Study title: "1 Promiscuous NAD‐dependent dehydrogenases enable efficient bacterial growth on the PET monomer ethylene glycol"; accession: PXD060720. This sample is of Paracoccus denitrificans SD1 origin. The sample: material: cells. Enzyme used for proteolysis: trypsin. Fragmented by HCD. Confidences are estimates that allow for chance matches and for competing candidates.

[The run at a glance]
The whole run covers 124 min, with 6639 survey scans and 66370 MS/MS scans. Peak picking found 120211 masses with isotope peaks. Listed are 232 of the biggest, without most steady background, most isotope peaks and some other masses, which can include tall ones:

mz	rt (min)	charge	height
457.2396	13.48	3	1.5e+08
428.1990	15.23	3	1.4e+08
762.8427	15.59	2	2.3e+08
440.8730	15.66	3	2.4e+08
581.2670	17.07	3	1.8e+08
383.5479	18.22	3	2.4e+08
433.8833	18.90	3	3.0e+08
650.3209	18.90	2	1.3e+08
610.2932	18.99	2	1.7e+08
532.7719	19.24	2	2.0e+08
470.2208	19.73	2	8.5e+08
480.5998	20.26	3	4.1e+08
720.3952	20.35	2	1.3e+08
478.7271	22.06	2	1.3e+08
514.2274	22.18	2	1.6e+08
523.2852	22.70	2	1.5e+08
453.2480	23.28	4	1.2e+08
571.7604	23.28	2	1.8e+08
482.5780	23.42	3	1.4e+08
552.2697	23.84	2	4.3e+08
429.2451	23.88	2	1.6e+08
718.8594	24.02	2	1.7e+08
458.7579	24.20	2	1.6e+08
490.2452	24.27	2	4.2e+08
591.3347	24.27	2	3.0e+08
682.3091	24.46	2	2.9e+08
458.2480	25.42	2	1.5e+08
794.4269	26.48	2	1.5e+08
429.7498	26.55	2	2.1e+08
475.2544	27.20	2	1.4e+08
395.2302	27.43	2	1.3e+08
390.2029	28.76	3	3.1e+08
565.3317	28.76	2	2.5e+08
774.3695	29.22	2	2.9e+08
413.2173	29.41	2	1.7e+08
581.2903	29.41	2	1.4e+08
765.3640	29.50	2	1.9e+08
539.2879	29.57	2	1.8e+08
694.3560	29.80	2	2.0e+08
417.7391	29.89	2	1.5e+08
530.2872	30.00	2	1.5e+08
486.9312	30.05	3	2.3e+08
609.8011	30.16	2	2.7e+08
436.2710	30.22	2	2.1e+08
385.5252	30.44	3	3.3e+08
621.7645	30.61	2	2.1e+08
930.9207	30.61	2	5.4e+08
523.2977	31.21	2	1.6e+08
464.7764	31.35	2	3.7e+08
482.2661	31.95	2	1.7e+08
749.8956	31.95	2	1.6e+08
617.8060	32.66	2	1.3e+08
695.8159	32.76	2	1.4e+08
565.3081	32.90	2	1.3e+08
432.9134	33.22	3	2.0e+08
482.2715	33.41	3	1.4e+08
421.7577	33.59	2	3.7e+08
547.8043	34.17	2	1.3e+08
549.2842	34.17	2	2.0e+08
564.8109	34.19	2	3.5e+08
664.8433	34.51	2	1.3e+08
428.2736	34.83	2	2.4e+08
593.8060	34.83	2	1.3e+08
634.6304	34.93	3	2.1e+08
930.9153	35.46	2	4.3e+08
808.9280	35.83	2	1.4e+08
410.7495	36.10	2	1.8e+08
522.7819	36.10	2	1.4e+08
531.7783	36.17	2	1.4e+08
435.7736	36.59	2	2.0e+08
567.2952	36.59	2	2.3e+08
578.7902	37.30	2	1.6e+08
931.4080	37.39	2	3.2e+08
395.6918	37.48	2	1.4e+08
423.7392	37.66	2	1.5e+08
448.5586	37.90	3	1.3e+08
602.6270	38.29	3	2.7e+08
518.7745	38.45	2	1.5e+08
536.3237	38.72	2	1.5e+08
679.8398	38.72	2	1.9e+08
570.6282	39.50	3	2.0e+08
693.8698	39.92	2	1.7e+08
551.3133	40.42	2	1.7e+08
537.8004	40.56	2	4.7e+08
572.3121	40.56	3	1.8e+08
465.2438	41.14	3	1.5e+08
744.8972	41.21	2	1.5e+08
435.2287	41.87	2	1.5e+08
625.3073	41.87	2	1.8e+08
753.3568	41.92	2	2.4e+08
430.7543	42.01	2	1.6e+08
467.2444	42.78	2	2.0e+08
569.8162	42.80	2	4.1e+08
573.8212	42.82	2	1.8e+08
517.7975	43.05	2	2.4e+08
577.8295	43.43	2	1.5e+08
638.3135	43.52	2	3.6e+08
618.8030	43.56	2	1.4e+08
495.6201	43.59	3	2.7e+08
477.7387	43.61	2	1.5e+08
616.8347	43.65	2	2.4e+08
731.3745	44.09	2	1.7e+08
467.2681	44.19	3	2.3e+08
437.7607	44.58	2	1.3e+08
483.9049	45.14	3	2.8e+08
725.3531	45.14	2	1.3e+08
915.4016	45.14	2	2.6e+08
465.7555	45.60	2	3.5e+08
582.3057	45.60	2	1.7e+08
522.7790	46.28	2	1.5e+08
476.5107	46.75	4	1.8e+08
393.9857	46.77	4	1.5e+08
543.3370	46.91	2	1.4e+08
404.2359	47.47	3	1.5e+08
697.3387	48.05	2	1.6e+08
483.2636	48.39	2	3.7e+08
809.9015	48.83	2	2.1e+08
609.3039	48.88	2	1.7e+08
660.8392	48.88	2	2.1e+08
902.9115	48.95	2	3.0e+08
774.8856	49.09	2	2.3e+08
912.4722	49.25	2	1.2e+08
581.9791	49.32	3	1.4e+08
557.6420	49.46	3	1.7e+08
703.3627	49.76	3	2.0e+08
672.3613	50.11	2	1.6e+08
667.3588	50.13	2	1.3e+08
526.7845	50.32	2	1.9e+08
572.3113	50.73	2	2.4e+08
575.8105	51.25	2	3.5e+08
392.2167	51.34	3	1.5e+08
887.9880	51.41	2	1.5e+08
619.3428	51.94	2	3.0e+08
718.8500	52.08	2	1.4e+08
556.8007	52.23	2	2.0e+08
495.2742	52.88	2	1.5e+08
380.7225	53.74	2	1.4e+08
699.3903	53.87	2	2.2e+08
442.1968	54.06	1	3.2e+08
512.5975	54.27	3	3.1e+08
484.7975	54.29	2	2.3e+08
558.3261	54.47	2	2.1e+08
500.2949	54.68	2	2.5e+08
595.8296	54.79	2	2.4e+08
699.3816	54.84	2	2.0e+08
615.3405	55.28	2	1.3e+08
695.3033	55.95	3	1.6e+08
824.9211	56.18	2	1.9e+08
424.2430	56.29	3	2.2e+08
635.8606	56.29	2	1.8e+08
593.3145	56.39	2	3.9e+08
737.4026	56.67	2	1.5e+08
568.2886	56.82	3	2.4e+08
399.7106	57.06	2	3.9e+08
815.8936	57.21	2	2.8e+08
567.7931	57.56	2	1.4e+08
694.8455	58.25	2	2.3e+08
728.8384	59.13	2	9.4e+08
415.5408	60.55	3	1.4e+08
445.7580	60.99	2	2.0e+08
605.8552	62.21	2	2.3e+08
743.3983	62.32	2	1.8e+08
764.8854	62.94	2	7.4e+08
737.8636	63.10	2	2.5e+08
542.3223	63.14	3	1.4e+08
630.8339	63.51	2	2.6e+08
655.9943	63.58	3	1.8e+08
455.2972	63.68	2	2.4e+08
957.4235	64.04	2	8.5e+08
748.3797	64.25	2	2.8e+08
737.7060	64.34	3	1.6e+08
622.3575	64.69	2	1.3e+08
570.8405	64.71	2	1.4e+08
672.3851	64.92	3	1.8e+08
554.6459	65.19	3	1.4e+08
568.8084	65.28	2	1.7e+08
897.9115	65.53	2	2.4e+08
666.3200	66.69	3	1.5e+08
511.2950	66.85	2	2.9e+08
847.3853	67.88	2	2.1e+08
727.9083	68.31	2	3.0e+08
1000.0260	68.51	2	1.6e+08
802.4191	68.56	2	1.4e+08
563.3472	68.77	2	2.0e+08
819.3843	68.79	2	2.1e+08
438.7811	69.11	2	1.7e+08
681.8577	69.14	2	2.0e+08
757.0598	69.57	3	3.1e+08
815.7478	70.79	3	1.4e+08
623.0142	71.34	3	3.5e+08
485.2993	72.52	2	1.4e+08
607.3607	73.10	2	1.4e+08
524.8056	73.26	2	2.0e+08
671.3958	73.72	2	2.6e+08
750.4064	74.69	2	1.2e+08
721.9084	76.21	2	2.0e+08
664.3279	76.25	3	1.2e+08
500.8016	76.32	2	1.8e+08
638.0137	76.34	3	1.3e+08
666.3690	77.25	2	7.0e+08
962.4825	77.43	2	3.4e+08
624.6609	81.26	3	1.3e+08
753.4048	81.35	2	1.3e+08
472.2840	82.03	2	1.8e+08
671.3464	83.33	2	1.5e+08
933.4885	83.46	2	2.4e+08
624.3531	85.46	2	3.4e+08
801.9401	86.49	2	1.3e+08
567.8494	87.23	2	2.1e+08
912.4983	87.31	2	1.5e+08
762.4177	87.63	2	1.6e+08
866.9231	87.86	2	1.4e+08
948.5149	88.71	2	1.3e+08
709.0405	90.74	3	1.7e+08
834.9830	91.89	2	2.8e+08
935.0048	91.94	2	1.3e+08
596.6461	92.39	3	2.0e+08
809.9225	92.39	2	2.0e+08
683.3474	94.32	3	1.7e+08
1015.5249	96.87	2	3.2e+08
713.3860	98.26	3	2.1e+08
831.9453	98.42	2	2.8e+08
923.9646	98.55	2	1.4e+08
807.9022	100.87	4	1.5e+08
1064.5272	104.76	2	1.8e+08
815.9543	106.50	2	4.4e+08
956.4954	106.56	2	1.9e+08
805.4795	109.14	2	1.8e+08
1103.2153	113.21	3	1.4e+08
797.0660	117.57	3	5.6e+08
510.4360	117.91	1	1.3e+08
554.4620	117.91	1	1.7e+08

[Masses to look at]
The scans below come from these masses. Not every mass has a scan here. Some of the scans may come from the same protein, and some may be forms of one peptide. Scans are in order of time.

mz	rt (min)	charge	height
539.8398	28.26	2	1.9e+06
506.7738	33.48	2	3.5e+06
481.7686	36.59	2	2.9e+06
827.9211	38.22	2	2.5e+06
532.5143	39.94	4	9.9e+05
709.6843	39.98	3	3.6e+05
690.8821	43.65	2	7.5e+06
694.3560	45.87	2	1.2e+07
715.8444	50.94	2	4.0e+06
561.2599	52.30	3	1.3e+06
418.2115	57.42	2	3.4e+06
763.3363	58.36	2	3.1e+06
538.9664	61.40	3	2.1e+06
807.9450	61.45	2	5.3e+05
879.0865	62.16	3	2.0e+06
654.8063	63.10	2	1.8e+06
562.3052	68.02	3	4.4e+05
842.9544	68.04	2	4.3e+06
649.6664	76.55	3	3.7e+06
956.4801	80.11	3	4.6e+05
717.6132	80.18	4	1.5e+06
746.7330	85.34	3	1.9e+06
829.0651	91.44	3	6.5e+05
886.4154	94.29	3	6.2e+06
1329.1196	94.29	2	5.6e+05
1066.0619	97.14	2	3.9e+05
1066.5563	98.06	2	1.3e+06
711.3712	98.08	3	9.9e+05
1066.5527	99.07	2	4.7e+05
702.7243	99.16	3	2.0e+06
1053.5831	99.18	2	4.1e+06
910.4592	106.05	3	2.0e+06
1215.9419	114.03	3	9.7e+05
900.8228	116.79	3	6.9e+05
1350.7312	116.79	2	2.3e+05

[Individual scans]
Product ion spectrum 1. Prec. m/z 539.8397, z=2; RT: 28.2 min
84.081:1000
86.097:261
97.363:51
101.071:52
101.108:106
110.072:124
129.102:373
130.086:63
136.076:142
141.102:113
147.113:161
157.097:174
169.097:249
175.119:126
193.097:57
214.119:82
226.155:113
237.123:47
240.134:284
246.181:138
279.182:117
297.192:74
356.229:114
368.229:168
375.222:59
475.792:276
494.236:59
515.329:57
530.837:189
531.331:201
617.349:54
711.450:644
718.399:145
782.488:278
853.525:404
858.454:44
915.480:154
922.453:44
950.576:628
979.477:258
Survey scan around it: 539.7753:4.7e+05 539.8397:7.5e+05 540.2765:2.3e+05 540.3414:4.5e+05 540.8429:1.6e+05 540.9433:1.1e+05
Matched peaks: 175.119 y1 +R | 515.329 y4 +LQV | 711.450 y6 +PV | 356.229 y6++ | 782.488 y7 +A | 853.525 y8 +A | 950.576 y9 +P | 475.792 y9++ | 226.155 b2 +KP | 297.192 b3 +A | 368.229 b4 +A | 279.182 b3-H2O | 101.108 a1 | 530.837 precursor-H2O++ | 531.331 precursor-NH3++ | 141.102 internal PA-CO | 169.097 internal PA | 240.134 internal PAA | 84.081 K-NH3 immonium | 86.097 L/I immonium | 101.071 Q immonium
Best candidate: KPAAPVLQVR
Conf.: very high, 99%
Lower-ranked matches: n/a
From: Nucleoside ABC transporter ATP-binding protein (Pden_1763, A1B2W6)
Looks chimeric with: VGGM[Oxidation]TEIEVK [z=2] - 147.113 y1 | 157.097 b2 | 214.119 b3 | 246.181 y2 | 375.222 y3 | 617.349 y5 | 718.399 y6 | 922.453 y8 | 979.477 y9

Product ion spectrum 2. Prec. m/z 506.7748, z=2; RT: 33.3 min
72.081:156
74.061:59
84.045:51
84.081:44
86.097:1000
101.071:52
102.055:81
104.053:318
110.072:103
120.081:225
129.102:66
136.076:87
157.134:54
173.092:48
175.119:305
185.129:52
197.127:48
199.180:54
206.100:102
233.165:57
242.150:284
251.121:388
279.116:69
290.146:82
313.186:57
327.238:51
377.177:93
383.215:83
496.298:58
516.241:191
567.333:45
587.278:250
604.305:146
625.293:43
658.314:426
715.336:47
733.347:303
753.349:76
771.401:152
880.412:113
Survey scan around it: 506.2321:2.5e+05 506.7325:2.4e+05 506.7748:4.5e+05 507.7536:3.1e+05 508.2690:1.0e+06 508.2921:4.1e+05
Matched peaks: 175.119 y1 +R | 290.146 y2 +D | 516.241 y4 +PE | 587.278 y5 +A | 658.314 y6 +A | 771.401 y7 +L | 242.150 b3 +AGL | 101.071 a2 | 157.134 internal LA-CO | 185.129 internal LA | 84.045 E-H2O immonium | 86.097 L/I immonium | 102.055 E immonium
Best candidate: AGLLAAPEDR
Conf.: very high, 99%
Lower-ranked matches: n/a
From: Nucleoside ABC transporter ATP-binding protein (Pden_1763, A1B2W6)
Looks chimeric with: MFENLSDR [z=2] - 279.116 b2 | 377.177 y3 | 604.305 y5 | 733.347 y6 | 880.412 y7

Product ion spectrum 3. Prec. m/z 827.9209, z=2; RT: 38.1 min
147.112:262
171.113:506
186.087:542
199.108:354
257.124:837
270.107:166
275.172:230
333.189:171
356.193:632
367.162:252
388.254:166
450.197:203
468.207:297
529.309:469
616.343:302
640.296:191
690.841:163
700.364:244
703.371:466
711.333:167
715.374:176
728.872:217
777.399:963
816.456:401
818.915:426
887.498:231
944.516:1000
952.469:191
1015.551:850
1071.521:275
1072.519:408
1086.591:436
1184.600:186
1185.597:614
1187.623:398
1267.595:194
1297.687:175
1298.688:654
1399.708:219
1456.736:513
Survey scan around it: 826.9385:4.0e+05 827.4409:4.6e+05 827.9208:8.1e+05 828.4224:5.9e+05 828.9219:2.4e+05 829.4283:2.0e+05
Matched peaks: 147.112 y1 +K | 275.172 y2 +Q | 388.254 y3 +L | 616.343 y6 +GGN | 703.371 y7 +S | 816.456 y8 +L | 887.498 y9 +A | 944.516 y10 +G | 1015.551 y11 +A | 1086.591 y12 +A | 1187.623 y13 +T | 1399.708 y15 +PD | 700.364 y15++ | 1456.736 y16 +G | 728.872 y16++ | 777.399 y17++ +P | 199.108 b2 +TP | 468.207 b5 +GPD | 640.296 b7 +TA | 711.333 b8 +A | 952.469 b11 +GAL | 1267.595 b15 | 450.197 b5-H2O | 171.113 a2 | 818.915 precursor-H2O++ | 270.107 internal GPD | 367.162 internal PGPD
Best candidate: TPGPDTAAGALSGGNLQK
Conf.: very high, 99%
Lower-ranked matches: n/a
From: Nucleoside ABC transporter ATP-binding protein (Pden_1763, A1B2W6)
Looks chimeric with: NAAVILNNQGEPVGTR [z=2] - 186.087 b2 | 257.124 b3 | 333.189 y3 | 356.193 b4 | 529.309 y5 | 715.374 y7 | 1071.521 y10 | 1184.600 y11 | 1297.687 y12

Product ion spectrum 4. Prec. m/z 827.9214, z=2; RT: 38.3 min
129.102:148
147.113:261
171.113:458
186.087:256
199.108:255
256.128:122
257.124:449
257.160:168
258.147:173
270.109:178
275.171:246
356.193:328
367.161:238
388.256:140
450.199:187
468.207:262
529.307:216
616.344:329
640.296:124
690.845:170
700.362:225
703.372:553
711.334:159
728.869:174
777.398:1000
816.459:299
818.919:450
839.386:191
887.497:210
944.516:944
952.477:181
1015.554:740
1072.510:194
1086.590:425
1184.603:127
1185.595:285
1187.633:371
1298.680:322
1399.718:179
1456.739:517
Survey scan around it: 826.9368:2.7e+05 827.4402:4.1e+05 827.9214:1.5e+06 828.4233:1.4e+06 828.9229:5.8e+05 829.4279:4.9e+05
Same precursor as scan 3 and at about the same time. Recurring here: scan 3's y11, y12, y13, y15, y15++, y16, y16++ and y17++.
Matched peaks: 147.113 y1 +K | 275.171 y2 +Q | 388.256 y3 +L | 616.344 y6 +GGN | 703.372 y7 +S | 816.459 y8 +L | 887.497 y9 +A | 944.516 y10 +G | 1015.554 y11 +A | 1086.590 y12 +A | 1187.633 y13 +T | 1399.718 y15 +PD | 700.362 y15++ | 1456.739 y16 +G | 728.869 y16++ | 777.398 y17++ +P | 199.108 b2 +TP | 256.128 b3 +G | 468.207 b5 +PD | 640.296 b7 +TA | 711.334 b8 +A | 839.386 b10 +GA | 952.477 b11 +L | 129.102 y1-H2O | 257.160 y2-H2O | 258.147 y2-NH3 | 450.199 b5-H2O | 171.113 a2 | 818.919 precursor-H2O++ | 270.109 internal GPD | 367.161 internal PGPD
Best candidate: TPGPDTAAGALSGGNLQK
Conf.: very high, 99%
Lower-ranked matches: n/a
From: Nucleoside ABC transporter ATP-binding protein (Pden_1763, A1B2W6)
Looks chimeric with: NAAVILNNQGEPVGTR [z=2] - 186.087 b2 | 257.124 b3 | 356.193 b4 | 529.307 y5 | 1184.603 y11

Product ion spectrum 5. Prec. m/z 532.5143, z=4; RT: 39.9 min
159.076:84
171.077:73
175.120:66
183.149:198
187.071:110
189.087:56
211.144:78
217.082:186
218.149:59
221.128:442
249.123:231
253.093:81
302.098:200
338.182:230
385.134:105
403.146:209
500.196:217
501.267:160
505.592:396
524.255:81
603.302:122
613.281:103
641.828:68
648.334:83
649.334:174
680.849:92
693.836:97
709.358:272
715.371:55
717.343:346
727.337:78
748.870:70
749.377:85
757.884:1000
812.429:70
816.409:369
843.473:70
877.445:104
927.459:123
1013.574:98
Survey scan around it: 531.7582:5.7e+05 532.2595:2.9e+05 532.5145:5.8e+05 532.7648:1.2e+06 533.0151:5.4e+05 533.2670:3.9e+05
Matched peaks: 218.149 y2 +AK | 715.371 y6 | 843.473 y7 +K | 1013.574 y9 +GL | 680.849 y12++ +SME | 709.358 y13++ +G | 757.884 y14++ +P | 505.592 y14+++ | 217.082 b2 +TD | 403.146 b4 +AD | 500.196 b5 +P | 613.281 b6 +L | 748.870 y14-H2O++ | 749.377 y14-NH3++ | 385.134 b4-H2O | 189.087 a2 | 159.076 internal DA-CO | 183.149 internal PL-CO | 187.071 internal DA | 211.144 internal PL | 302.098 internal DAD
Best candidate: TDADPLPGSMEGLKDRPEAK
Conf.: very high, 99%
Lower-ranked matches: n/a
From: Tryptophan--tRNA ligase (trpS, A1B925)

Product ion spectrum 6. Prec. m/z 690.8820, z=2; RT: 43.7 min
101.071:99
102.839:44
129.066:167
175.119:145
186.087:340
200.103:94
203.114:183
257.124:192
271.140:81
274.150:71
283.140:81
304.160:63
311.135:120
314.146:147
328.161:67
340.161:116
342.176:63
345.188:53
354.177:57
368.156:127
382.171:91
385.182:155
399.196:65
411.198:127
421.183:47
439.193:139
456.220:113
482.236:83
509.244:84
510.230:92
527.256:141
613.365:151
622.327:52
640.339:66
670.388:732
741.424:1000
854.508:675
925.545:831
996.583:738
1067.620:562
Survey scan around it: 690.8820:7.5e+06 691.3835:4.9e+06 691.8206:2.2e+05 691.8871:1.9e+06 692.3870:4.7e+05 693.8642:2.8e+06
Matched peaks: 175.119 y1 +R | 304.160 y2 +E | 613.365 y5 +PIV | 670.388 y6 +G | 741.424 y7 +A | 854.508 y8 +I | 925.545 y9 +A | 996.583 y10 +A | 1067.620 y11 +A | 129.066 b2 +GA | 186.087 b3 +G | 314.146 b4 +Q | 385.182 b5 +A | 456.220 b6 +A | 527.256 b7 +A | 640.339 b8 +I | 368.156 b5-NH3 | 439.193 b6-NH3 | 509.244 b7-H2O | 510.230 b7-NH3 | 622.327 b8-H2O | 101.071 a2 | 200.103 internal QA | 257.124 internal AGQ | 271.140 internal QAA | 328.161 internal AGQA | 342.176 internal QAAA
Best candidate: GAGQAAAIAGPIVER
Conf.: very high, 99%
Lower-ranked matches: n/a
From: Tryptophan--tRNA ligase (trpS, A1B925)

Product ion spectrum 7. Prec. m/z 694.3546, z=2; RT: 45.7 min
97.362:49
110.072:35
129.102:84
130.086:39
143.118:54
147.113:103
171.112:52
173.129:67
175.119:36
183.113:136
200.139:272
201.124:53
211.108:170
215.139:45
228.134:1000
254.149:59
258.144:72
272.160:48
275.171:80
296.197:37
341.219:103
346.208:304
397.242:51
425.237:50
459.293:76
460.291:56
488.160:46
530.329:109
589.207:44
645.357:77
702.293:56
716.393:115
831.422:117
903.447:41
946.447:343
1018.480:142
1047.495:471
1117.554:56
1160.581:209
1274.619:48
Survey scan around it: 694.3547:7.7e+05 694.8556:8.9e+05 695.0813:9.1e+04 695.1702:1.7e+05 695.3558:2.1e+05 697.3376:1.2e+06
Matched peaks: 147.113 y1 +K | 275.171 y2 +Q | 346.208 y3 +A | 459.293 y4 +I | 530.329 y5 +A | 645.357 y6 +D | 716.393 y7 +A | 831.422 y8 +D | 946.447 y9 +D | 1047.495 y10 +T | 1160.581 y11 +L | 1274.619 y12 +N | 228.134 b2 +IN | 341.219 b3 +L | 129.102 y1-H2O | 130.086 y1-NH3 | 258.144 y2-NH3 | 211.108 b2-NH3 | 425.237 b4-NH3 | 200.139 a2 | 215.139 internal LT
Best candidate: INLTDDADAIAQK
Conf.: very high, 99%
Lower-ranked matches: n/a
From: Tryptophan--tRNA ligase (trpS, A1B925)

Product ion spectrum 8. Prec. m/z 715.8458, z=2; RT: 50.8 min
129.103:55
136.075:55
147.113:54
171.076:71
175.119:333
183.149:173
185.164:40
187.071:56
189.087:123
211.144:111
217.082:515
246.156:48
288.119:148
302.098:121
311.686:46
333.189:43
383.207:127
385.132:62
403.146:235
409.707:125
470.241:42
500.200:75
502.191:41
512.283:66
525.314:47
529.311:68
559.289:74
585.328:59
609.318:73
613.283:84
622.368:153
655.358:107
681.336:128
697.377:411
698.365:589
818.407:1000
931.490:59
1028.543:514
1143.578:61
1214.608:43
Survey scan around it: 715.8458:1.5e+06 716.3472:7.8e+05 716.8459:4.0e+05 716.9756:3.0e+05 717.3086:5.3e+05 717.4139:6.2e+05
Relative to scan 5, the neutral mass is about 696.35 Da lighter. The peaks in common include scan 5's b2, b4, b5 and b6. Moved by the same mass, divided by the ion's charge: that scan's y14++ to 409.707 (y8++ here).
Matched peaks: 147.113 y1 +K | 818.407 y8 | 409.707 y8++ | 931.490 y9 +L | 1028.543 y10 +P | 1143.578 y11 +D | 1214.608 y12 +A | 217.082 b2 +TD | 288.119 b3 +A | 403.146 b4 +D | 500.200 b5 +P | 613.283 b6 +L | 129.103 y1-H2O | 559.289 y5-H2O | 385.132 b4-H2O | 189.087 a2 | 183.149 internal PL-CO | 187.071 internal DA | 211.144 internal PL | 302.098 internal DAD
Best candidate: TDADPLPGSMEGLK
Conf.: high, 90%
Lower-ranked matches: n/a
From: Tryptophan--tRNA ligase (trpS, A1B925)

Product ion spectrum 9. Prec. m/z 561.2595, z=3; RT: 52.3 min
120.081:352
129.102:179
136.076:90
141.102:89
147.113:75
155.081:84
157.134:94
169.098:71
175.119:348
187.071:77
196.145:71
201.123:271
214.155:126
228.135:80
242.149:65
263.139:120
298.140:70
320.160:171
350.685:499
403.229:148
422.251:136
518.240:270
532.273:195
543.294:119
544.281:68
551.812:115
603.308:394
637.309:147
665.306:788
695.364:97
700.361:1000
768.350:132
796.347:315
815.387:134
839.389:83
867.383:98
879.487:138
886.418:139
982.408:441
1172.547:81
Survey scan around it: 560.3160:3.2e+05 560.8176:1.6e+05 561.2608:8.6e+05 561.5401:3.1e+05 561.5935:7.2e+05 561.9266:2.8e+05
Matched peaks: 175.119 y1 +R | 403.229 y3 +ID | 532.273 y4 +E | 603.308 y5 +A | 700.361 y6 +P | 350.685 y6++ | 815.387 y7 +D | 886.418 y8 +A | 518.240 b4 | 665.306 b5 +F | 796.347 b6 +M | 867.383 b7 +A | 982.408 b8 +D | 637.309 a5 | 768.350 a6 | 839.389 a7 | 141.102 internal PA-CO | 169.098 internal PA | 187.071 internal AD | 298.140 internal PAE | 120.081 F immonium
Best candidate: RMTEFMADPAEIDR
Conf.: very high, 99%
Lower-ranked matches: n/a
From: Tryptophan--tRNA ligase (trpS, A1B925)

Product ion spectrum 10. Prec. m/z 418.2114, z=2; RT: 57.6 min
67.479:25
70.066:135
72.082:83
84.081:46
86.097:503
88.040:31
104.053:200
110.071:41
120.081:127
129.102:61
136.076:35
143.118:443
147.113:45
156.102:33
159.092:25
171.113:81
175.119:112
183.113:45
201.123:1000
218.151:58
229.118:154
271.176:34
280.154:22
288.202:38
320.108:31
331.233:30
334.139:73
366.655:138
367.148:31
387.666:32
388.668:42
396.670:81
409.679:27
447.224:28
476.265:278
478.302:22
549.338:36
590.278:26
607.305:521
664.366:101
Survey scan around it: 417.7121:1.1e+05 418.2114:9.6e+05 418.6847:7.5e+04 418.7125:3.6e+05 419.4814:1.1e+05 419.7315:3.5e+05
Matched peaks: 175.119 y1 +R | 288.202 y2 +I | 476.265 y4 +GM | 607.305 y5 +M | 229.118 b2 +DI | 271.176 y2-NH3 | 590.278 y5-NH3 | 88.040 a1 | 201.123 a2 | 320.108 internal MGM | 86.097 L/I immonium | 104.053 M immonium
Best candidate: DIMGMIR
Conf.: high, 90%
Lower-ranked matches: n/a
From: Tryptophan--tRNA ligase (trpS, A1B925)

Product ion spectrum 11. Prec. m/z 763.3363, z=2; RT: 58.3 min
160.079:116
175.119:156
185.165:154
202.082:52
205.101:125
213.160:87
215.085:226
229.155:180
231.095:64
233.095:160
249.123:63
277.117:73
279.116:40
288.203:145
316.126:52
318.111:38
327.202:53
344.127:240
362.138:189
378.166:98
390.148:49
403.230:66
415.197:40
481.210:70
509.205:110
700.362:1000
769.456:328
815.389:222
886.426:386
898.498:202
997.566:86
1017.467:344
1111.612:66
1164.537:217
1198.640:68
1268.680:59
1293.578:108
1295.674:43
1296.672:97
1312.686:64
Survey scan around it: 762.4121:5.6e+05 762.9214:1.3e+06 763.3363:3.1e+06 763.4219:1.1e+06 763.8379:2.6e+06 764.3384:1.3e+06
Relative to scan 9, the neutral mass is about 156.10 Da lighter. The peaks in common include that scan's y1, y3, y6, y7 and y8. Shifted by that mass: scan 9's b4 to 362.138 (b3 here), b5 to 509.205 (b4 here).
Matched peaks: 175.119 y1 +R | 403.230 y3 +ID | 700.362 y6 +PAE | 815.389 y7 +D | 886.426 y8 +A | 1017.467 y9 +M | 1164.537 y10 +F | 1293.578 y11 +E | 233.095 b2 +MT | 362.138 b3 +E | 509.205 b4 +F | 215.085 b2-H2O | 344.127 b3-H2O | 205.101 a2 | 481.210 a4 | 231.095 internal TE | 249.123 internal EF-CO | 277.117 internal EF | 279.116 internal FM | 318.111 internal MAD | 378.166 internal TEF
Best candidate: MTEFMADPAEIDR
Conf.: very high, 99%
Lower-ranked matches: n/a
From: Tryptophan--tRNA ligase (trpS, A1B925)

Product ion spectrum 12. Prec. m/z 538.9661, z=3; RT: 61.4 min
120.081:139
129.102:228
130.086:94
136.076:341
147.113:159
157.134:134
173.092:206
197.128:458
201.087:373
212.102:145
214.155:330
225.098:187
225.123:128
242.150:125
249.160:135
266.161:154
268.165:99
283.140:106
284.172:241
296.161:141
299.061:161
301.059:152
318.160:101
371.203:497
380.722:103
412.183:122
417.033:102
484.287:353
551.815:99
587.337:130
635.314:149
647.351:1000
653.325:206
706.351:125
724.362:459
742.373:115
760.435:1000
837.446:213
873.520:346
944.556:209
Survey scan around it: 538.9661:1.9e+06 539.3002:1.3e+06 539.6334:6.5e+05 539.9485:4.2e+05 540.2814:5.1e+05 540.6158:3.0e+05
Matched peaks: 147.113 y1 +K | 284.172 y2 +H | 371.203 y3 +S | 484.287 y4 +I | 647.351 y5 +Y | 760.435 y6 +L | 380.722 y6++ | 873.520 y7 +I | 944.556 y8 +A | 551.815 y10++ +GT | 587.337 y11++ +A | 242.150 b2 +QL | 742.373 b8 | 129.102 y1-H2O | 130.086 y1-NH3 | 266.161 y2-H2O | 225.123 b2-NH3 | 296.161 b3-NH3 | 653.325 b7-H2O | 724.362 b8-H2O | 837.446 b9-H2O | 214.155 a2 | 173.092 internal TA | 201.087 internal AE | 225.098 internal SH | 136.076 Y immonium
Best candidate: QLAEAGTAILYISHK
Conf.: very high, 99%
Lower-ranked matches: n/a
From: Nucleoside ABC transporter ATP-binding protein (Pden_1763, A1B2W6)

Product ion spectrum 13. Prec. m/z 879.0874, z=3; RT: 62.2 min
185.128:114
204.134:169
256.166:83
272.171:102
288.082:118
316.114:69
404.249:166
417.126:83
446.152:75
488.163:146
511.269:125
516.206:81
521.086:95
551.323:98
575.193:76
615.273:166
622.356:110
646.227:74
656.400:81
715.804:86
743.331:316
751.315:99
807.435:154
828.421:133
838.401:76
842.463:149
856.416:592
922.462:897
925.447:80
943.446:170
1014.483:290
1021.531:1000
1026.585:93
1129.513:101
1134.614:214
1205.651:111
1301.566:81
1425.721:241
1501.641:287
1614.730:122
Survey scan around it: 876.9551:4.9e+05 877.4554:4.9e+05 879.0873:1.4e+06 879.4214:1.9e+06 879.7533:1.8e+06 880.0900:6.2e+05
Matched peaks: no ion series assigned
Best candidate: no peptide assigned

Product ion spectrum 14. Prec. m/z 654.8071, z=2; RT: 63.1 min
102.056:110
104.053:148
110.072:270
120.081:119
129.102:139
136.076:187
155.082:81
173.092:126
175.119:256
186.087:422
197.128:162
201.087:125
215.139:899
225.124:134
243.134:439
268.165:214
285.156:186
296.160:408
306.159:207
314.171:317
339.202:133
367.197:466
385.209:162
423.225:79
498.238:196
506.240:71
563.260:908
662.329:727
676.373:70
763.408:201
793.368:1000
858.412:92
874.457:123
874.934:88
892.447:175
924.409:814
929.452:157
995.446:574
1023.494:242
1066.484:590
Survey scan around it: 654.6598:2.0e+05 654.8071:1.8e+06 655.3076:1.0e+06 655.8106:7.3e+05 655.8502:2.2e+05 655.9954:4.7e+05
Matched peaks: 175.119 y1 +R | 306.159 y2 +M | 506.240 y4 +AE | 563.260 y5 +G | 662.329 y6 +V | 793.368 y7 +M | 924.409 y8 +M | 995.446 y9 +A | 1066.484 y10 +A | 243.134 b2 +EL | 314.171 b3 +A | 385.209 b4 +A | 225.124 b2-H2O | 296.160 b3-H2O | 367.197 b4-H2O | 498.238 b5-H2O | 102.056 a1 | 215.139 a2 | 173.092 internal AE-CO | 201.087 internal AE | 104.053 M immonium
Best candidate: ELAAMMVGAEMR
Conf.: very high, 99%
Lower-ranked matches: n/a
From: Nucleoside ABC transporter ATP-binding protein (Pden_1763, A1B2W6)

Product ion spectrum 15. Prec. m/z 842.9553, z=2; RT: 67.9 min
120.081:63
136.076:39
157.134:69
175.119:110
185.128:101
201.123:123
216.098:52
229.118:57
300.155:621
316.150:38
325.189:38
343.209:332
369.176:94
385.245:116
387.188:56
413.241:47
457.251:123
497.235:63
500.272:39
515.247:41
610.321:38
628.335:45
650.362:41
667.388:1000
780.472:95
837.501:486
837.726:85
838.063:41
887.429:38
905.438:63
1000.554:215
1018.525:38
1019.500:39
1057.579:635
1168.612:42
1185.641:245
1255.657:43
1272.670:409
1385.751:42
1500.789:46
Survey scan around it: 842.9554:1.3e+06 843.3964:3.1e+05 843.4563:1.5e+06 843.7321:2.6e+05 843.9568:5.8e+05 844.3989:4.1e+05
Matched peaks: 175.119 y1 +R | 343.209 y3 +PA | 457.251 y4 +N | 667.388 y6 +PL | 780.472 y7 +L | 837.501 y8 +G | 1000.554 y9 +Y | 1057.579 y10 +G | 1185.641 y11 +Q | 1272.670 y12 +S | 1385.751 y13 +L | 1500.789 y14 +D | 185.128 b2 +IA | 300.155 b3 +D | 413.241 b4 +L | 500.272 b5 +S | 628.335 b6 +Q | 905.438 b9 +GYG | 1018.525 b10 +L | 650.362 y6-NH3 | 1168.612 y11-NH3 | 610.321 b6-H2O | 887.429 b9-H2O | 157.134 a2 | 385.245 a4 | 201.123 internal LS | 216.098 internal SQ | 229.118 internal DL | 316.150 internal DLS | 325.189 internal PLN | 387.188 internal ADLS | 136.076 Y immonium
Best candidate: IADLSQGYGLPLNPAR
Conf.: very high, 99%
Lower-ranked matches: n/a
From: Nucleoside ABC transporter ATP-binding protein (Pden_1763, A1B2W6)

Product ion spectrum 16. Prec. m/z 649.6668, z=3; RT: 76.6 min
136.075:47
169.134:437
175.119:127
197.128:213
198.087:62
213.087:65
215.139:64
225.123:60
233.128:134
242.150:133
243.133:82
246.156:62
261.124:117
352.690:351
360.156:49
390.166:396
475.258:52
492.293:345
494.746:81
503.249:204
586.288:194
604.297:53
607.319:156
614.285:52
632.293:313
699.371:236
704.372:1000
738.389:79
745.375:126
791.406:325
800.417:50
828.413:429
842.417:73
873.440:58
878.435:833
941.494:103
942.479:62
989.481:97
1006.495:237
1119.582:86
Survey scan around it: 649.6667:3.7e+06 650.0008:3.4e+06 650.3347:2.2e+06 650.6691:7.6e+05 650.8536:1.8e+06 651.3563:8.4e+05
Matched peaks: no ion series assigned
Best candidate: not identified

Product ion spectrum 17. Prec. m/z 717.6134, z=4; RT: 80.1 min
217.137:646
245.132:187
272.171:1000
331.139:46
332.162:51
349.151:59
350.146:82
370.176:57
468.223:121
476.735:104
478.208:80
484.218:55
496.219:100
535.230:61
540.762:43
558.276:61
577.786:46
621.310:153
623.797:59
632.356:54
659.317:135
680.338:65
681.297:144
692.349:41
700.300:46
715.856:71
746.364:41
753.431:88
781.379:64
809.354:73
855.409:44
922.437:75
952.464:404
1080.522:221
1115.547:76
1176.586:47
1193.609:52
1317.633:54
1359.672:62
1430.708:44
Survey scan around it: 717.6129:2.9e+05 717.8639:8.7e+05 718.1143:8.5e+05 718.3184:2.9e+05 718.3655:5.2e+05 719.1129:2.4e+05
Matched peaks: 272.171 y2 +PR | 621.310 y5 +PHD | 692.349 y6 +A | 855.409 y7 +Y | 952.464 y8 +P | 476.735 y8++ | 1080.522 y10 +GA | 540.762 y10++ | 1193.609 y11 +L | 245.132 b2 +MI | 1359.672 b12 | 680.338 b12++ | 781.379 b14++ +MA | 370.176 y3-NH3 | 468.223 y8-NH3++ | 1176.586 y11-NH3 | 1115.547 b21-NH3++ | 217.137 a2 | 332.162 internal APY | 350.146 internal PHD | 681.297 internal PYAPHD
Best candidate: MIYGLVRPDEGQMALLGAPYAPHDPR
Conf.: high, 90%
Lower-ranked matches: n/a
From: Nucleoside ABC transporter ATP-binding protein (Pden_1763, A1B2W6)

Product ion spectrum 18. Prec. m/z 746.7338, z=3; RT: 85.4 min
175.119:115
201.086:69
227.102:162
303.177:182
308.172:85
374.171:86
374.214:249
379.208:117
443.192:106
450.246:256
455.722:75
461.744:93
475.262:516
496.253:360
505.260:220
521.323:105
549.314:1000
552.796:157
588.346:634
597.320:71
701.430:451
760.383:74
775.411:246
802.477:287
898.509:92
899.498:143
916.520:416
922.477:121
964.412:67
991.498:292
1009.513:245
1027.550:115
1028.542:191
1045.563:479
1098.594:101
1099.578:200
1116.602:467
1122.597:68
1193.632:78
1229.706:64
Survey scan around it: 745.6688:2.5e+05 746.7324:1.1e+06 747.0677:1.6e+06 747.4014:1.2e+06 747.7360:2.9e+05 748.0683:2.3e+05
Matched peaks: 175.119 y1 +R | 303.177 y3 +GA | 374.214 y4 +A | 475.262 y5 +T | 588.346 y6 +L | 701.430 y7 +L | 802.477 y8 +T | 916.520 y9 +N | 1045.563 y10 +E | 1116.602 y11 +A | 308.172 b3 +LGH | 379.208 b4 +A | 450.246 b5 +A | 549.314 b6 +V | 775.411 b8 +PE | 922.477 b9 +F | 461.744 b9++ | 1009.513 b10 +S | 505.260 b10++ | 1122.597 b11 +L | 1193.632 b12 +A | 597.320 b12++ | 898.509 y9-H2O | 899.498 y9-NH3 | 1027.550 y10-H2O | 1028.542 y10-NH3 | 1098.594 y11-H2O | 1099.578 y11-NH3 | 991.498 b10-H2O | 496.253 b10-H2O++ | 552.796 b11-H2O++ | 760.383 b15-H2O++ | 201.086 internal AE | 227.102 internal PE | 374.171 internal PEF
Best candidate: LGHAAVPEFSLAENTLLTAGAR
Conf.: very high, 99%
Lower-ranked matches: n/a
From: Nucleoside ABC transporter ATP-binding protein (Pden_1763, A1B2W6)

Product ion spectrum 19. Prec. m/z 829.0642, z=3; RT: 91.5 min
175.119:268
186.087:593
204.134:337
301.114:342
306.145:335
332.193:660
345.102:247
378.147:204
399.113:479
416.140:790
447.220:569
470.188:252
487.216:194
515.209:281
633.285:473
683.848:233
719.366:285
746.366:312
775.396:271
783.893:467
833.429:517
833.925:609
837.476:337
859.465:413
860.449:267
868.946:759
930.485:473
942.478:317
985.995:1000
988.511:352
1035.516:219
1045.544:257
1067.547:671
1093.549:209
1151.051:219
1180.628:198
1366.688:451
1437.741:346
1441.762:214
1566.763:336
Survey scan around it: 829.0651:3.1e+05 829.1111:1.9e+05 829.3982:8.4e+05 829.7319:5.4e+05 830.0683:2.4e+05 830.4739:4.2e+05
Matched peaks: 204.134 y2 +GK | 332.193 y4 +GA | 447.220 y5 +N[Deamidated] | 633.285 y7 +GE | 746.366 y8 +L | 859.465 y9 +L | 930.485 y10 +A | 1067.547 y11 +H | 1180.628 y12 +I | 1366.688 y14 +GE | 683.848 y14++ | 1437.741 y15 +A | 719.366 y15++ | 1566.763 y16 +E | 783.893 y16++ | 833.429 y17++ +V | 868.946 y18++ +A | 942.478 y19++ +F | 985.995 y20++ +S | 1035.516 y21++ +V | 186.087 b2 +AN | 301.114 b3 +D | 416.140 b4 +D | 515.209 b5 +V | 399.113 b4-NH3 | 487.216 a5 | 306.145 internal SFA | 345.102 internal NDD | 833.925 y17++ M+1
Best candidate: ANDDVSFAVEAGEIHALLGEN[Deamidated]GAGK
Conf.: very high, 99%
Lower-ranked matches: n/a
From: Nucleoside ABC transporter ATP-binding protein (Pden_1763, A1B2W6)

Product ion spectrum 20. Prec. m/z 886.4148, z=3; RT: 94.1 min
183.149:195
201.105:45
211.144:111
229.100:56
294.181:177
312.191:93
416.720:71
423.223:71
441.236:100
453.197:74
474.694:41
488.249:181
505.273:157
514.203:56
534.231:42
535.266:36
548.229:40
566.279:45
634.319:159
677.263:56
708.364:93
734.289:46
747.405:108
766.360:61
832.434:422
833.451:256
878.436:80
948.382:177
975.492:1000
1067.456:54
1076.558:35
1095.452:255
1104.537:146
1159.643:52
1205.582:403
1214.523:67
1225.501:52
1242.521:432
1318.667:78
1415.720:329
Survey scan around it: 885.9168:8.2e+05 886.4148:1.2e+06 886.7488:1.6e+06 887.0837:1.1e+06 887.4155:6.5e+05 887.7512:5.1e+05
Matched peaks: 505.273 y5 | 634.319 y6 +E | 747.405 y7 +I | 878.436 y8 +M | 975.492 y9 +P | 488.249 y9++ | 1104.537 y10 +E | 1205.582 y11 +T | 1318.667 y12 +I | 1415.720 y13 +P | 708.364 y13++ | 514.203 b4 | 677.263 b5 +Y | 734.289 b6 +G | 948.382 b8 +VD | 474.694 b8++ | 1095.452 b9 +F | 548.229 b9++ | 1242.521 b10 +F | 1225.501 b10-NH3 | 1067.456 a9 | 1214.523 a10 | 183.149 internal PI-CO | 201.105 internal PM-CO | 211.144 internal PI | 229.100 internal PM | 294.181 internal PIT-H2O | 312.191 internal PIT | 441.236 internal PITE
Best candidate: FNHDYGVDFFPITEPMIEGTATR
Conf.: very high, 99%
Lower-ranked matches: n/a
From: Tryptophan--tRNA ligase (trpS, A1B925)

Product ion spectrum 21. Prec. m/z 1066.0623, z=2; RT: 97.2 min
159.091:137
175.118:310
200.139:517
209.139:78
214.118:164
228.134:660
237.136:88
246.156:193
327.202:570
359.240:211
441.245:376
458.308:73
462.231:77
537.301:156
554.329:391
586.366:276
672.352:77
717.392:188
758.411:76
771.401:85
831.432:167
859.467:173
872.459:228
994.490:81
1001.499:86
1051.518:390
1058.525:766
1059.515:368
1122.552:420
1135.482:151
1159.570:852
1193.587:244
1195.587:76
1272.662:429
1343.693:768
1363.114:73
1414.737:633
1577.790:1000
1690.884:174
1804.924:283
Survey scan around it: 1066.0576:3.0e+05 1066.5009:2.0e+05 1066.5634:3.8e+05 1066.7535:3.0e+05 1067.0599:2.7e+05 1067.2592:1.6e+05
Matched peaks: 175.118 y1 +R | 246.156 y2 +A | 359.240 y3 +L | 458.308 y4 +V | 586.366 y5 +Q | 758.411 y7 +GD | 872.459 y8 +N | 1001.499 y9 +E | 1058.525 y10 +G | 1159.570 y11 +T | 1272.662 y12 +L | 1343.693 y13 +A | 672.352 y13++ | 1414.737 y14 +A | 1577.790 y15 +Y | 1690.884 y16 +I | 1804.924 y17 +N | 228.134 b2 +NL | 327.202 b3 +V | 441.245 b4 +N | 554.329 b5 +I | 717.392 b6 +Y | 859.467 b8 +AA | 537.301 b5-NH3 | 771.401 b7-NH3 | 200.139 a2 | 214.118 internal VN | 462.231 internal NIYA
Best candidate: NLVNIYAALTGENGDQVLAR
Conf.: very high, 99%
Lower-ranked matches: n/a
From: Tryptophan--tRNA ligase (trpS, A1B925)

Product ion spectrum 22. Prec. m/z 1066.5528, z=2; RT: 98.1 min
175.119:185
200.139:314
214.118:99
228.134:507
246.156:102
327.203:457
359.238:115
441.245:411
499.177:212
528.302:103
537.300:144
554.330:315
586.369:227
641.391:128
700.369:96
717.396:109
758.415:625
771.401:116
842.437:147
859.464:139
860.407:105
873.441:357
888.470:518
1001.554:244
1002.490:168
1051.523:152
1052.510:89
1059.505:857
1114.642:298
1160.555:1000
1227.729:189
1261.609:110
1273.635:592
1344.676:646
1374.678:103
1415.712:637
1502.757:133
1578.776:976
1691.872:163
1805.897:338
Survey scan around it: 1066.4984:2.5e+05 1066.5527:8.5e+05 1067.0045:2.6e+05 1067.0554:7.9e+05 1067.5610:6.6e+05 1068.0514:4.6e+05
Relative to scan 21, the neutral mass is about 0.98 Da heavier. The peaks in common include that scan's b5, b6, b8, y1, y2, y3, y5 and y7. Shifted by that mass: that scan's y8 to 873.441, y9 to 1002.490, y10 to 1059.505, y11 to 1160.555, y12 to 1273.635.
Matched peaks: 175.119 y1 +R | 246.156 y2 +A | 359.238 y3 +L | 586.369 y5 +QV | 758.415 y7 +GD | 873.441 y8 +N[Deamidated] | 1002.490 y9 +E | 1059.505 y10 +G | 1160.555 y11 +T | 1273.635 y12 +L | 1344.676 y13 +A | 1415.712 y14 +A | 1578.776 y15 +Y | 1691.872 y16 +I | 1805.897 y17 +N | 228.134 b2 +NL | 327.203 b3 +V | 441.245 b4 +N | 554.330 b5 +I | 717.396 b6 +Y | 859.464 b8 +AA | 1374.678 b13 | 537.300 b5-NH3 | 700.369 b6-NH3 | 771.401 b7-NH3 | 842.437 b8-NH3 | 200.139 a2 | 214.118 internal VN
Best candidate: NLVNIYAALTGEN[Deamidated]GDQVLAR
Conf.: very high, 99%
Lower-ranked matches: n/a
From: Tryptophan--tRNA ligase (trpS, A1B925)

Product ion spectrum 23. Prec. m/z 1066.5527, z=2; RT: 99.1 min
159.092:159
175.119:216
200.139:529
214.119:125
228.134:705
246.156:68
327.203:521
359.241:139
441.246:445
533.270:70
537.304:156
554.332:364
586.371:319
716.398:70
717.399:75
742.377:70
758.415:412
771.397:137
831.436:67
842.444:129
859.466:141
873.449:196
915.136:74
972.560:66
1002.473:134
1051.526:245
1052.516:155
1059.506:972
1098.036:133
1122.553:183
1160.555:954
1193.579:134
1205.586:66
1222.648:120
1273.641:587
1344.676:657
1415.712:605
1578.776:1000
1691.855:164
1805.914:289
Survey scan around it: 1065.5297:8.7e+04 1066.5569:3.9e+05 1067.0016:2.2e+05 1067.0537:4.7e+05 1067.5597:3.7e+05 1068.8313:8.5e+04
Same precursor as scan 22. Recurring here: that scan's y10, y11, y12, y13, y14, y15, y16 and y17.
Matched peaks: 175.119 y1 +R | 246.156 y2 +A | 359.241 y3 +L | 586.371 y5 +QV | 758.415 y7 +GD | 873.449 y8 +N[Deamidated] | 1059.506 y10 +GE | 1160.555 y11 +T | 1273.641 y12 +L | 1344.676 y13 +A | 1415.712 y14 +A | 1578.776 y15 +Y | 1691.855 y16 +I | 1805.914 y17 +N | 228.134 b2 +NL | 327.203 b3 +V | 441.246 b4 +N | 554.332 b5 +I | 717.399 b6 +Y | 859.466 b8 +AA | 972.560 b9 +L | 537.304 b5-NH3 | 771.397 b7-NH3 | 842.444 b8-NH3 | 200.139 a2 | 214.119 internal VN
Best candidate: NLVNIYAALTGEN[Deamidated]GDQVLAR
Conf.: very high, 99%
Lower-ranked matches: n/a
From: Tryptophan--tRNA ligase (trpS, A1B925)

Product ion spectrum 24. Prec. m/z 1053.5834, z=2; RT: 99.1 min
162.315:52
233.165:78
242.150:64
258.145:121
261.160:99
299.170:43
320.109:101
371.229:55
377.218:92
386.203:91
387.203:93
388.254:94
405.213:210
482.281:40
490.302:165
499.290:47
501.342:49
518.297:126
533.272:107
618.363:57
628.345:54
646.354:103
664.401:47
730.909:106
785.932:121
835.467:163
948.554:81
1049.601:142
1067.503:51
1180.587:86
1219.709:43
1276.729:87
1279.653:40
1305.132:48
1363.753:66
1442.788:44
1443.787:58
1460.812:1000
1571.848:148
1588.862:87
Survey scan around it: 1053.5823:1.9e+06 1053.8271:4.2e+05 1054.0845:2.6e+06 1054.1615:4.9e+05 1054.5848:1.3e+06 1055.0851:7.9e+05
Matched peaks: 388.254 y4 | 501.342 y5 +L | 664.401 y6 +Y | 835.467 y8 +GN | 948.554 y9 +L | 1049.601 y10 +T | 1219.709 y12 +GL | 1276.729 y13 +G | 1363.753 y14 +S | 1460.812 y15 +P | 730.909 y15++ | 1588.862 y16 +Q | 261.160 b2 +IF | 405.213 b4 +SG | 518.297 b5 +I | 646.354 b6 +Q | 371.229 y4-NH3 | 1443.787 y15-NH3 | 1571.848 y16-NH3 | 785.932 y16-H2O++ | 387.203 b4-H2O | 628.345 b6-H2O | 233.165 a2 | 377.218 a4 | 490.302 a5 | 618.363 a6 | 242.150 internal IQ | 258.145 internal SGI | 299.170 internal GIQ | 386.203 internal SGIQ
Best candidate: IFSGIQPSGGLTLGNYLGALK
Conf.: very high, 99%
Lower-ranked matches: n/a
From: Tryptophan--tRNA ligase (trpS, A1B925)

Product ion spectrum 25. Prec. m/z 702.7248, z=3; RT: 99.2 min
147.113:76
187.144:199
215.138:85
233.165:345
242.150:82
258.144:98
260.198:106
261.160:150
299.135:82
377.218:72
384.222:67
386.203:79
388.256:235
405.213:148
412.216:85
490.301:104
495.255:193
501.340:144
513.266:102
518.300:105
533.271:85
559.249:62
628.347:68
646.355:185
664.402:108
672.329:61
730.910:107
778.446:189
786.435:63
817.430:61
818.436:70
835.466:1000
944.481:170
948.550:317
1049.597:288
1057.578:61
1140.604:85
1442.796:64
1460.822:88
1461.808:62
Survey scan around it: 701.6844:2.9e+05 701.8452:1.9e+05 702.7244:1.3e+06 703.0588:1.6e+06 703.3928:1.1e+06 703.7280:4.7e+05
The same neutral mass as scan 24, in a different charge state and at about the same time. Recurring here: scan 24's y4, y5, y6, y8, y9, y10, y15 and y15++.
Matched peaks: 147.113 y1 +K | 260.198 y2 +L | 388.256 y4 +GA | 501.340 y5 +L | 664.402 y6 +Y | 778.446 y7 +N | 835.466 y8 +G | 948.550 y9 +L | 1049.597 y10 +T | 1460.822 y15 | 730.910 y15++ | 261.160 b2 +IF | 405.213 b4 +SG | 518.300 b5 +I | 646.355 b6 +Q | 944.481 b10 | 1057.578 b11 +L | 818.436 y8-NH3 | 1442.796 y15-H2O | 628.347 b6-H2O | 1140.604 b12-H2O | 233.165 a2 | 377.218 a4 | 490.301 a5 | 187.144 internal LT-CO | 215.138 internal LT | 242.150 internal IQ | 258.144 internal SGI | 299.135 internal PSGG | 386.203 internal SGIQ | 412.216 internal PSGGL | 513.266 internal PSGGLT
Best candidate: IFSGIQPSGGLTLGNYLGALK
Conf.: very high, 99%
Lower-ranked matches: n/a
From: Tryptophan--tRNA ligase (trpS, A1B925)

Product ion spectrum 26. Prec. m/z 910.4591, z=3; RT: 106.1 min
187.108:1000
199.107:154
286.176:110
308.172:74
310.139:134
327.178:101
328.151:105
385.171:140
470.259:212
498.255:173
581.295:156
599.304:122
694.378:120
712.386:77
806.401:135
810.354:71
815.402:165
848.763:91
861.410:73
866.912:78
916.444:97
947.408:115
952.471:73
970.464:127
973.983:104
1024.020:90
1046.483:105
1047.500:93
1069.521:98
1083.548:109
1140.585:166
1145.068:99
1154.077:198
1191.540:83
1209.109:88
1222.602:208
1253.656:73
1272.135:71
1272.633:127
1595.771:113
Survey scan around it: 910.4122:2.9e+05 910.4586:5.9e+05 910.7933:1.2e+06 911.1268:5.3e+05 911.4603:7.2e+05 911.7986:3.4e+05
Matched peaks: 187.108 y2 +PA | 286.176 y3 +V | 1047.500 y10 | 199.107 b2 +PT | 328.151 b3 +E | 385.171 b4 +G | 498.255 b5 +L | 599.304 b6 +T | 712.386 b7 +I | 970.464 b9 +EE | 1083.548 b10 +I | 1140.585 b11 +G | 1253.656 b12 +L | 1154.077 b23++ | 1222.602 b24++ +H | 1272.135 b25++ +V | 310.139 b3-H2O | 581.295 b6-H2O | 694.378 b7-H2O | 952.471 b9-H2O | 1145.068 b23-H2O++ | 470.259 a5 | 308.172 internal VAH | 1272.633 b25++ M+1
Best candidate: PTEGLTIEEIGLMLGGAHGMEVAHVPA
Conf.: very high, 99%
Lower-ranked matches: n/a
From: Nucleoside ABC transporter ATP-binding protein (Pden_1763, A1B2W6)

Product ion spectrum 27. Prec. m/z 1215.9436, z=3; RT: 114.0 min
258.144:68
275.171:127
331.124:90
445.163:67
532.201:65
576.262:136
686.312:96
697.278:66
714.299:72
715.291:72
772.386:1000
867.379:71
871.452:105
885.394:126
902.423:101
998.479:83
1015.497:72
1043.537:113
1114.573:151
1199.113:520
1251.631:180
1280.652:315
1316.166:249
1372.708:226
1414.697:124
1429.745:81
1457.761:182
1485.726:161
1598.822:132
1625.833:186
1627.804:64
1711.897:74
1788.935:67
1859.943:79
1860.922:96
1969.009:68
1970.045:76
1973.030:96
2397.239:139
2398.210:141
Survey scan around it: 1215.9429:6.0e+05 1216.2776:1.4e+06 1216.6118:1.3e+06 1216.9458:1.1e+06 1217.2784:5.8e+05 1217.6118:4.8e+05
Matched peaks: 275.171 y2 +QK | 576.262 y5 +GED | 772.386 y7 +PV | 871.452 y8 +V | 1043.537 y10 +TA | 1114.573 y11 +A | 1251.631 y12 +H | 1414.697 y13 +Y | 1485.726 y14 +A | 1598.822 y15 +L | 1711.897 y16 +I | 1969.009 y19 +AAD | 2397.239 y23 | 1199.113 y23++ | 1280.652 y24++ +Y | 1316.166 y25++ +A | 1372.708 y26++ +L | 1457.761 y28++ +GL | 331.124 b3 +NSE | 445.163 b4 +N | 532.201 b5 +S | 902.423 b9 | 1015.497 b10 +L | 258.144 y2-NH3 | 714.299 b7-H2O | 715.291 b7-NH3 | 885.394 b9-NH3 | 998.479 b10-NH3
Best candidate: NSENSSLGLLAYPSLMAADILAYHATAVPVGEDQK
Conf.: very high, 99%
Lower-ranked matches: n/a
From: Tryptophan--tRNA ligase (trpS, A1B925)

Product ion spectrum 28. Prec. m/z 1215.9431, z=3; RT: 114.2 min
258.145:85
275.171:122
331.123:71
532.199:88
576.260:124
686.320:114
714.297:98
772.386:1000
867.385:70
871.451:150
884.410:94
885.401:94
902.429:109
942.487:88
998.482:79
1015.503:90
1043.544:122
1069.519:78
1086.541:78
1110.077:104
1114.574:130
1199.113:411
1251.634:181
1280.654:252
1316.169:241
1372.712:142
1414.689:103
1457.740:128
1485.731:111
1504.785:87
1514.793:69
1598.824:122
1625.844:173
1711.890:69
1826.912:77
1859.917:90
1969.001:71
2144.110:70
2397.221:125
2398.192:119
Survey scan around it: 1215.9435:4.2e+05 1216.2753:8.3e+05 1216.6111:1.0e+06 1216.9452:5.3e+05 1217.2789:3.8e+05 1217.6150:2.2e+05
Same precursor as scan 27 and at about the same time. The peaks in common include scan 27's y16, y19, y23, y23++, y24++, y25++, y26++ and y28++.
Matched peaks: 275.171 y2 +QK | 576.260 y5 +GED | 772.386 y7 +PV | 871.451 y8 +V | 942.487 y9 +A | 1043.544 y10 +T | 1114.574 y11 +A | 1251.634 y12 +H | 1414.689 y13 +Y | 1485.731 y14 +A | 1598.824 y15 +L | 1711.890 y16 +I | 1826.912 y17 +D | 1969.001 y19 +AA | 2397.221 y23 | 1199.113 y23++ | 1280.654 y24++ +Y | 1316.169 y25++ +A | 1372.712 y26++ +L | 1457.740 y28++ +GL | 331.123 b3 +NSE | 532.199 b5 +NS | 902.429 b9 | 1015.503 b10 +L | 1086.541 b11 +A | 258.145 y2-NH3 | 714.297 b7-H2O | 884.410 b9-H2O | 885.401 b9-NH3 | 998.482 b10-NH3 | 1069.519 b11-NH3
Best candidate: NSENSSLGLLAYPSLMAADILAYHATAVPVGEDQK
Conf.: very high, 99%
Lower-ranked matches: n/a
From: Tryptophan--tRNA ligase (trpS, A1B925)

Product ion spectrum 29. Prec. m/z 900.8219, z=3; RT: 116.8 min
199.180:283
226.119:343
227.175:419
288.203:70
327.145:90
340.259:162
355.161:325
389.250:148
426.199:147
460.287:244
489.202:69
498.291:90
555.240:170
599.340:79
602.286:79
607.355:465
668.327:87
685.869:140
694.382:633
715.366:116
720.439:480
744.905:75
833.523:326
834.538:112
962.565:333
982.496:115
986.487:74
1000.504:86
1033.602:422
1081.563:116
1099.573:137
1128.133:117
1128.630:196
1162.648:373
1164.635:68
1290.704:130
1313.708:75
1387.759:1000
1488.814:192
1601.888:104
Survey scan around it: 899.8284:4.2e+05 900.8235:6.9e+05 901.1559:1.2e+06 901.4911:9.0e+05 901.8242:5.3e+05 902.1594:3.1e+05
Matched peaks: 288.203 y2 +LR | 389.250 y3 +T | 460.287 y4 +A | 607.355 y5 +F | 720.439 y6 +L | 833.523 y7 +I | 962.565 y8 +E | 1033.602 y9 +A | 1162.648 y10 +E | 1290.704 y11 +Q | 1387.759 y12 +P | 694.382 y12++ | 1488.814 y13 +T | 744.905 y13++ | 1601.888 y14 +L | 227.175 b2 +LL | 340.259 b3 +I | 715.366 b6 +MDE | 1000.504 b9 +PTS | 1099.573 b10 +V | 1313.708 b12 +LT | 685.869 y12-NH3++ | 982.496 b9-H2O | 1081.563 b10-H2O | 199.180 a2 | 226.119 internal PQ | 355.161 internal PQE | 426.199 internal PQEA | 489.202 internal IMDE | 498.291 internal PTSVL | 555.240 internal PQEAE | 599.340 internal PTSVLT | 668.327 internal PQEAEI
Best candidate: LLIMDEPTSVLTPQEAEILFATLR
Conf.: very high, 99%
Lower-ranked matches: n/a
From: Nucleoside ABC transporter ATP-binding protein (Pden_1763, A1B2W6)

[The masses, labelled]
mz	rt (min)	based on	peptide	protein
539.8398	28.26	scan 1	KPAAPVLQVR	Nucleoside ABC transporter ATP-binding protein (A1B2W6)
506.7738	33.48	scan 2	AGLLAAPEDR	Nucleoside ABC transporter ATP-binding protein (A1B2W6)
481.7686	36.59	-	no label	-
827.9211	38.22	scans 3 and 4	TPGPDTAAGALSGGNLQK	Nucleoside ABC transporter ATP-binding protein (A1B2W6)
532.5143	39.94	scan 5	TDADPLPGSMEGLKDRPEAK	trpS
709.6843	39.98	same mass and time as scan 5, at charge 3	TDADPLPGSMEGLKDRPEAK	trpS
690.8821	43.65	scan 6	GAGQAAAIAGPIVER	trpS
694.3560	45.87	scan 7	INLTDDADAIAQK	trpS
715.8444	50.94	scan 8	TDADPLPGSMEGLK	trpS
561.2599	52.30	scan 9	RMTEFMADPAEIDR	trpS
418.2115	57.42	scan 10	DIMGMIR	trpS
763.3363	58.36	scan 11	MTEFMADPAEIDR	trpS
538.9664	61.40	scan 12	QLAEAGTAILYISHK	Nucleoside ABC transporter ATP-binding protein (A1B2W6)
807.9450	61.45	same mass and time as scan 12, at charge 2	QLAEAGTAILYISHK	Nucleoside ABC transporter ATP-binding protein (A1B2W6)
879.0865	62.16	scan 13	no label	-
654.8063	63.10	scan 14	ELAAMMVGAEMR	Nucleoside ABC transporter ATP-binding protein (A1B2W6)
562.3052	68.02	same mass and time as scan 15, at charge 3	IADLSQGYGLPLNPAR	Nucleoside ABC transporter ATP-binding protein (A1B2W6)
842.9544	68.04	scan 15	IADLSQGYGLPLNPAR	Nucleoside ABC transporter ATP-binding protein (A1B2W6)
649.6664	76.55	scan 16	no label	-
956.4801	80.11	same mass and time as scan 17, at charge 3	MIYGLVRPDEGQMALLGAPYAPHDPR	Nucleoside ABC transporter ATP-binding protein (A1B2W6)
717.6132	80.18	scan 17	MIYGLVRPDEGQMALLGAPYAPHDPR	Nucleoside ABC transporter ATP-binding protein (A1B2W6)
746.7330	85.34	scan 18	LGHAAVPEFSLAENTLLTAGAR	Nucleoside ABC transporter ATP-binding protein (A1B2W6)
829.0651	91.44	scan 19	ANDDVSFAVEAGEIHALLGEN[Deamidated]GAGK	Nucleoside ABC transporter ATP-binding protein (A1B2W6)
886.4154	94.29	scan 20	FNHDYGVDFFPITEPMIEGTATR	trpS
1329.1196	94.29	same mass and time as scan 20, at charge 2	FNHDYGVDFFPITEPMIEGTATR	trpS
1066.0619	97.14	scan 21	NLVNIYAALTGENGDQVLAR	trpS
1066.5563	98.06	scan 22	NLVNIYAALTGEN[Deamidated]GDQVLAR	trpS
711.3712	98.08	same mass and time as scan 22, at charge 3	NLVNIYAALTGEN[Deamidated]GDQVLAR	trpS
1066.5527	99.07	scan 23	NLVNIYAALTGEN[Deamidated]GDQVLAR	trpS
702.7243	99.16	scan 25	IFSGIQPSGGLTLGNYLGALK	trpS
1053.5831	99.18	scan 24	IFSGIQPSGGLTLGNYLGALK	trpS
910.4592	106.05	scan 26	PTEGLTIEEIGLMLGGAHGMEVAHVPA	Nucleoside ABC transporter ATP-binding protein (A1B2W6)
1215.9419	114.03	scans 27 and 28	NSENSSLGLLAYPSLMAADILAYHATAVPVGEDQK	trpS
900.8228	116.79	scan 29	LLIMDEPTSVLTPQEAEILFATLR	Nucleoside ABC transporter ATP-binding protein (A1B2W6)
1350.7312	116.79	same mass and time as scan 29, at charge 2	LLIMDEPTSVLTPQEAEILFATLR	Nucleoside ABC transporter ATP-binding protein (A1B2W6)

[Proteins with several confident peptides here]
- Scans 1, 2, 3, 4, 12, 14, 15, 17, 18, 19, 26 and 29: 11 peptides of Nucleoside ABC transporter ATP-binding protein (Pden_1763, A1B2W6). These scans cover residues 19-43, 49-74, 117-132, 157-195, 227-238, 246-255, 326-357, 386-403 and 478-504 of its 504 residues.
- Scans 5, 6, 7, 8, 9, 10, 11, 20, 21, 22, 23, 24, 25, 27 and 28: 11 peptides of Tryptophan--tRNA ligase (trpS, A1B925). These scans cover residues 9-29, 121-155, 168-190, 212-224, 230-269, 296-309, 314-328 and 331-337 of its 339 residues.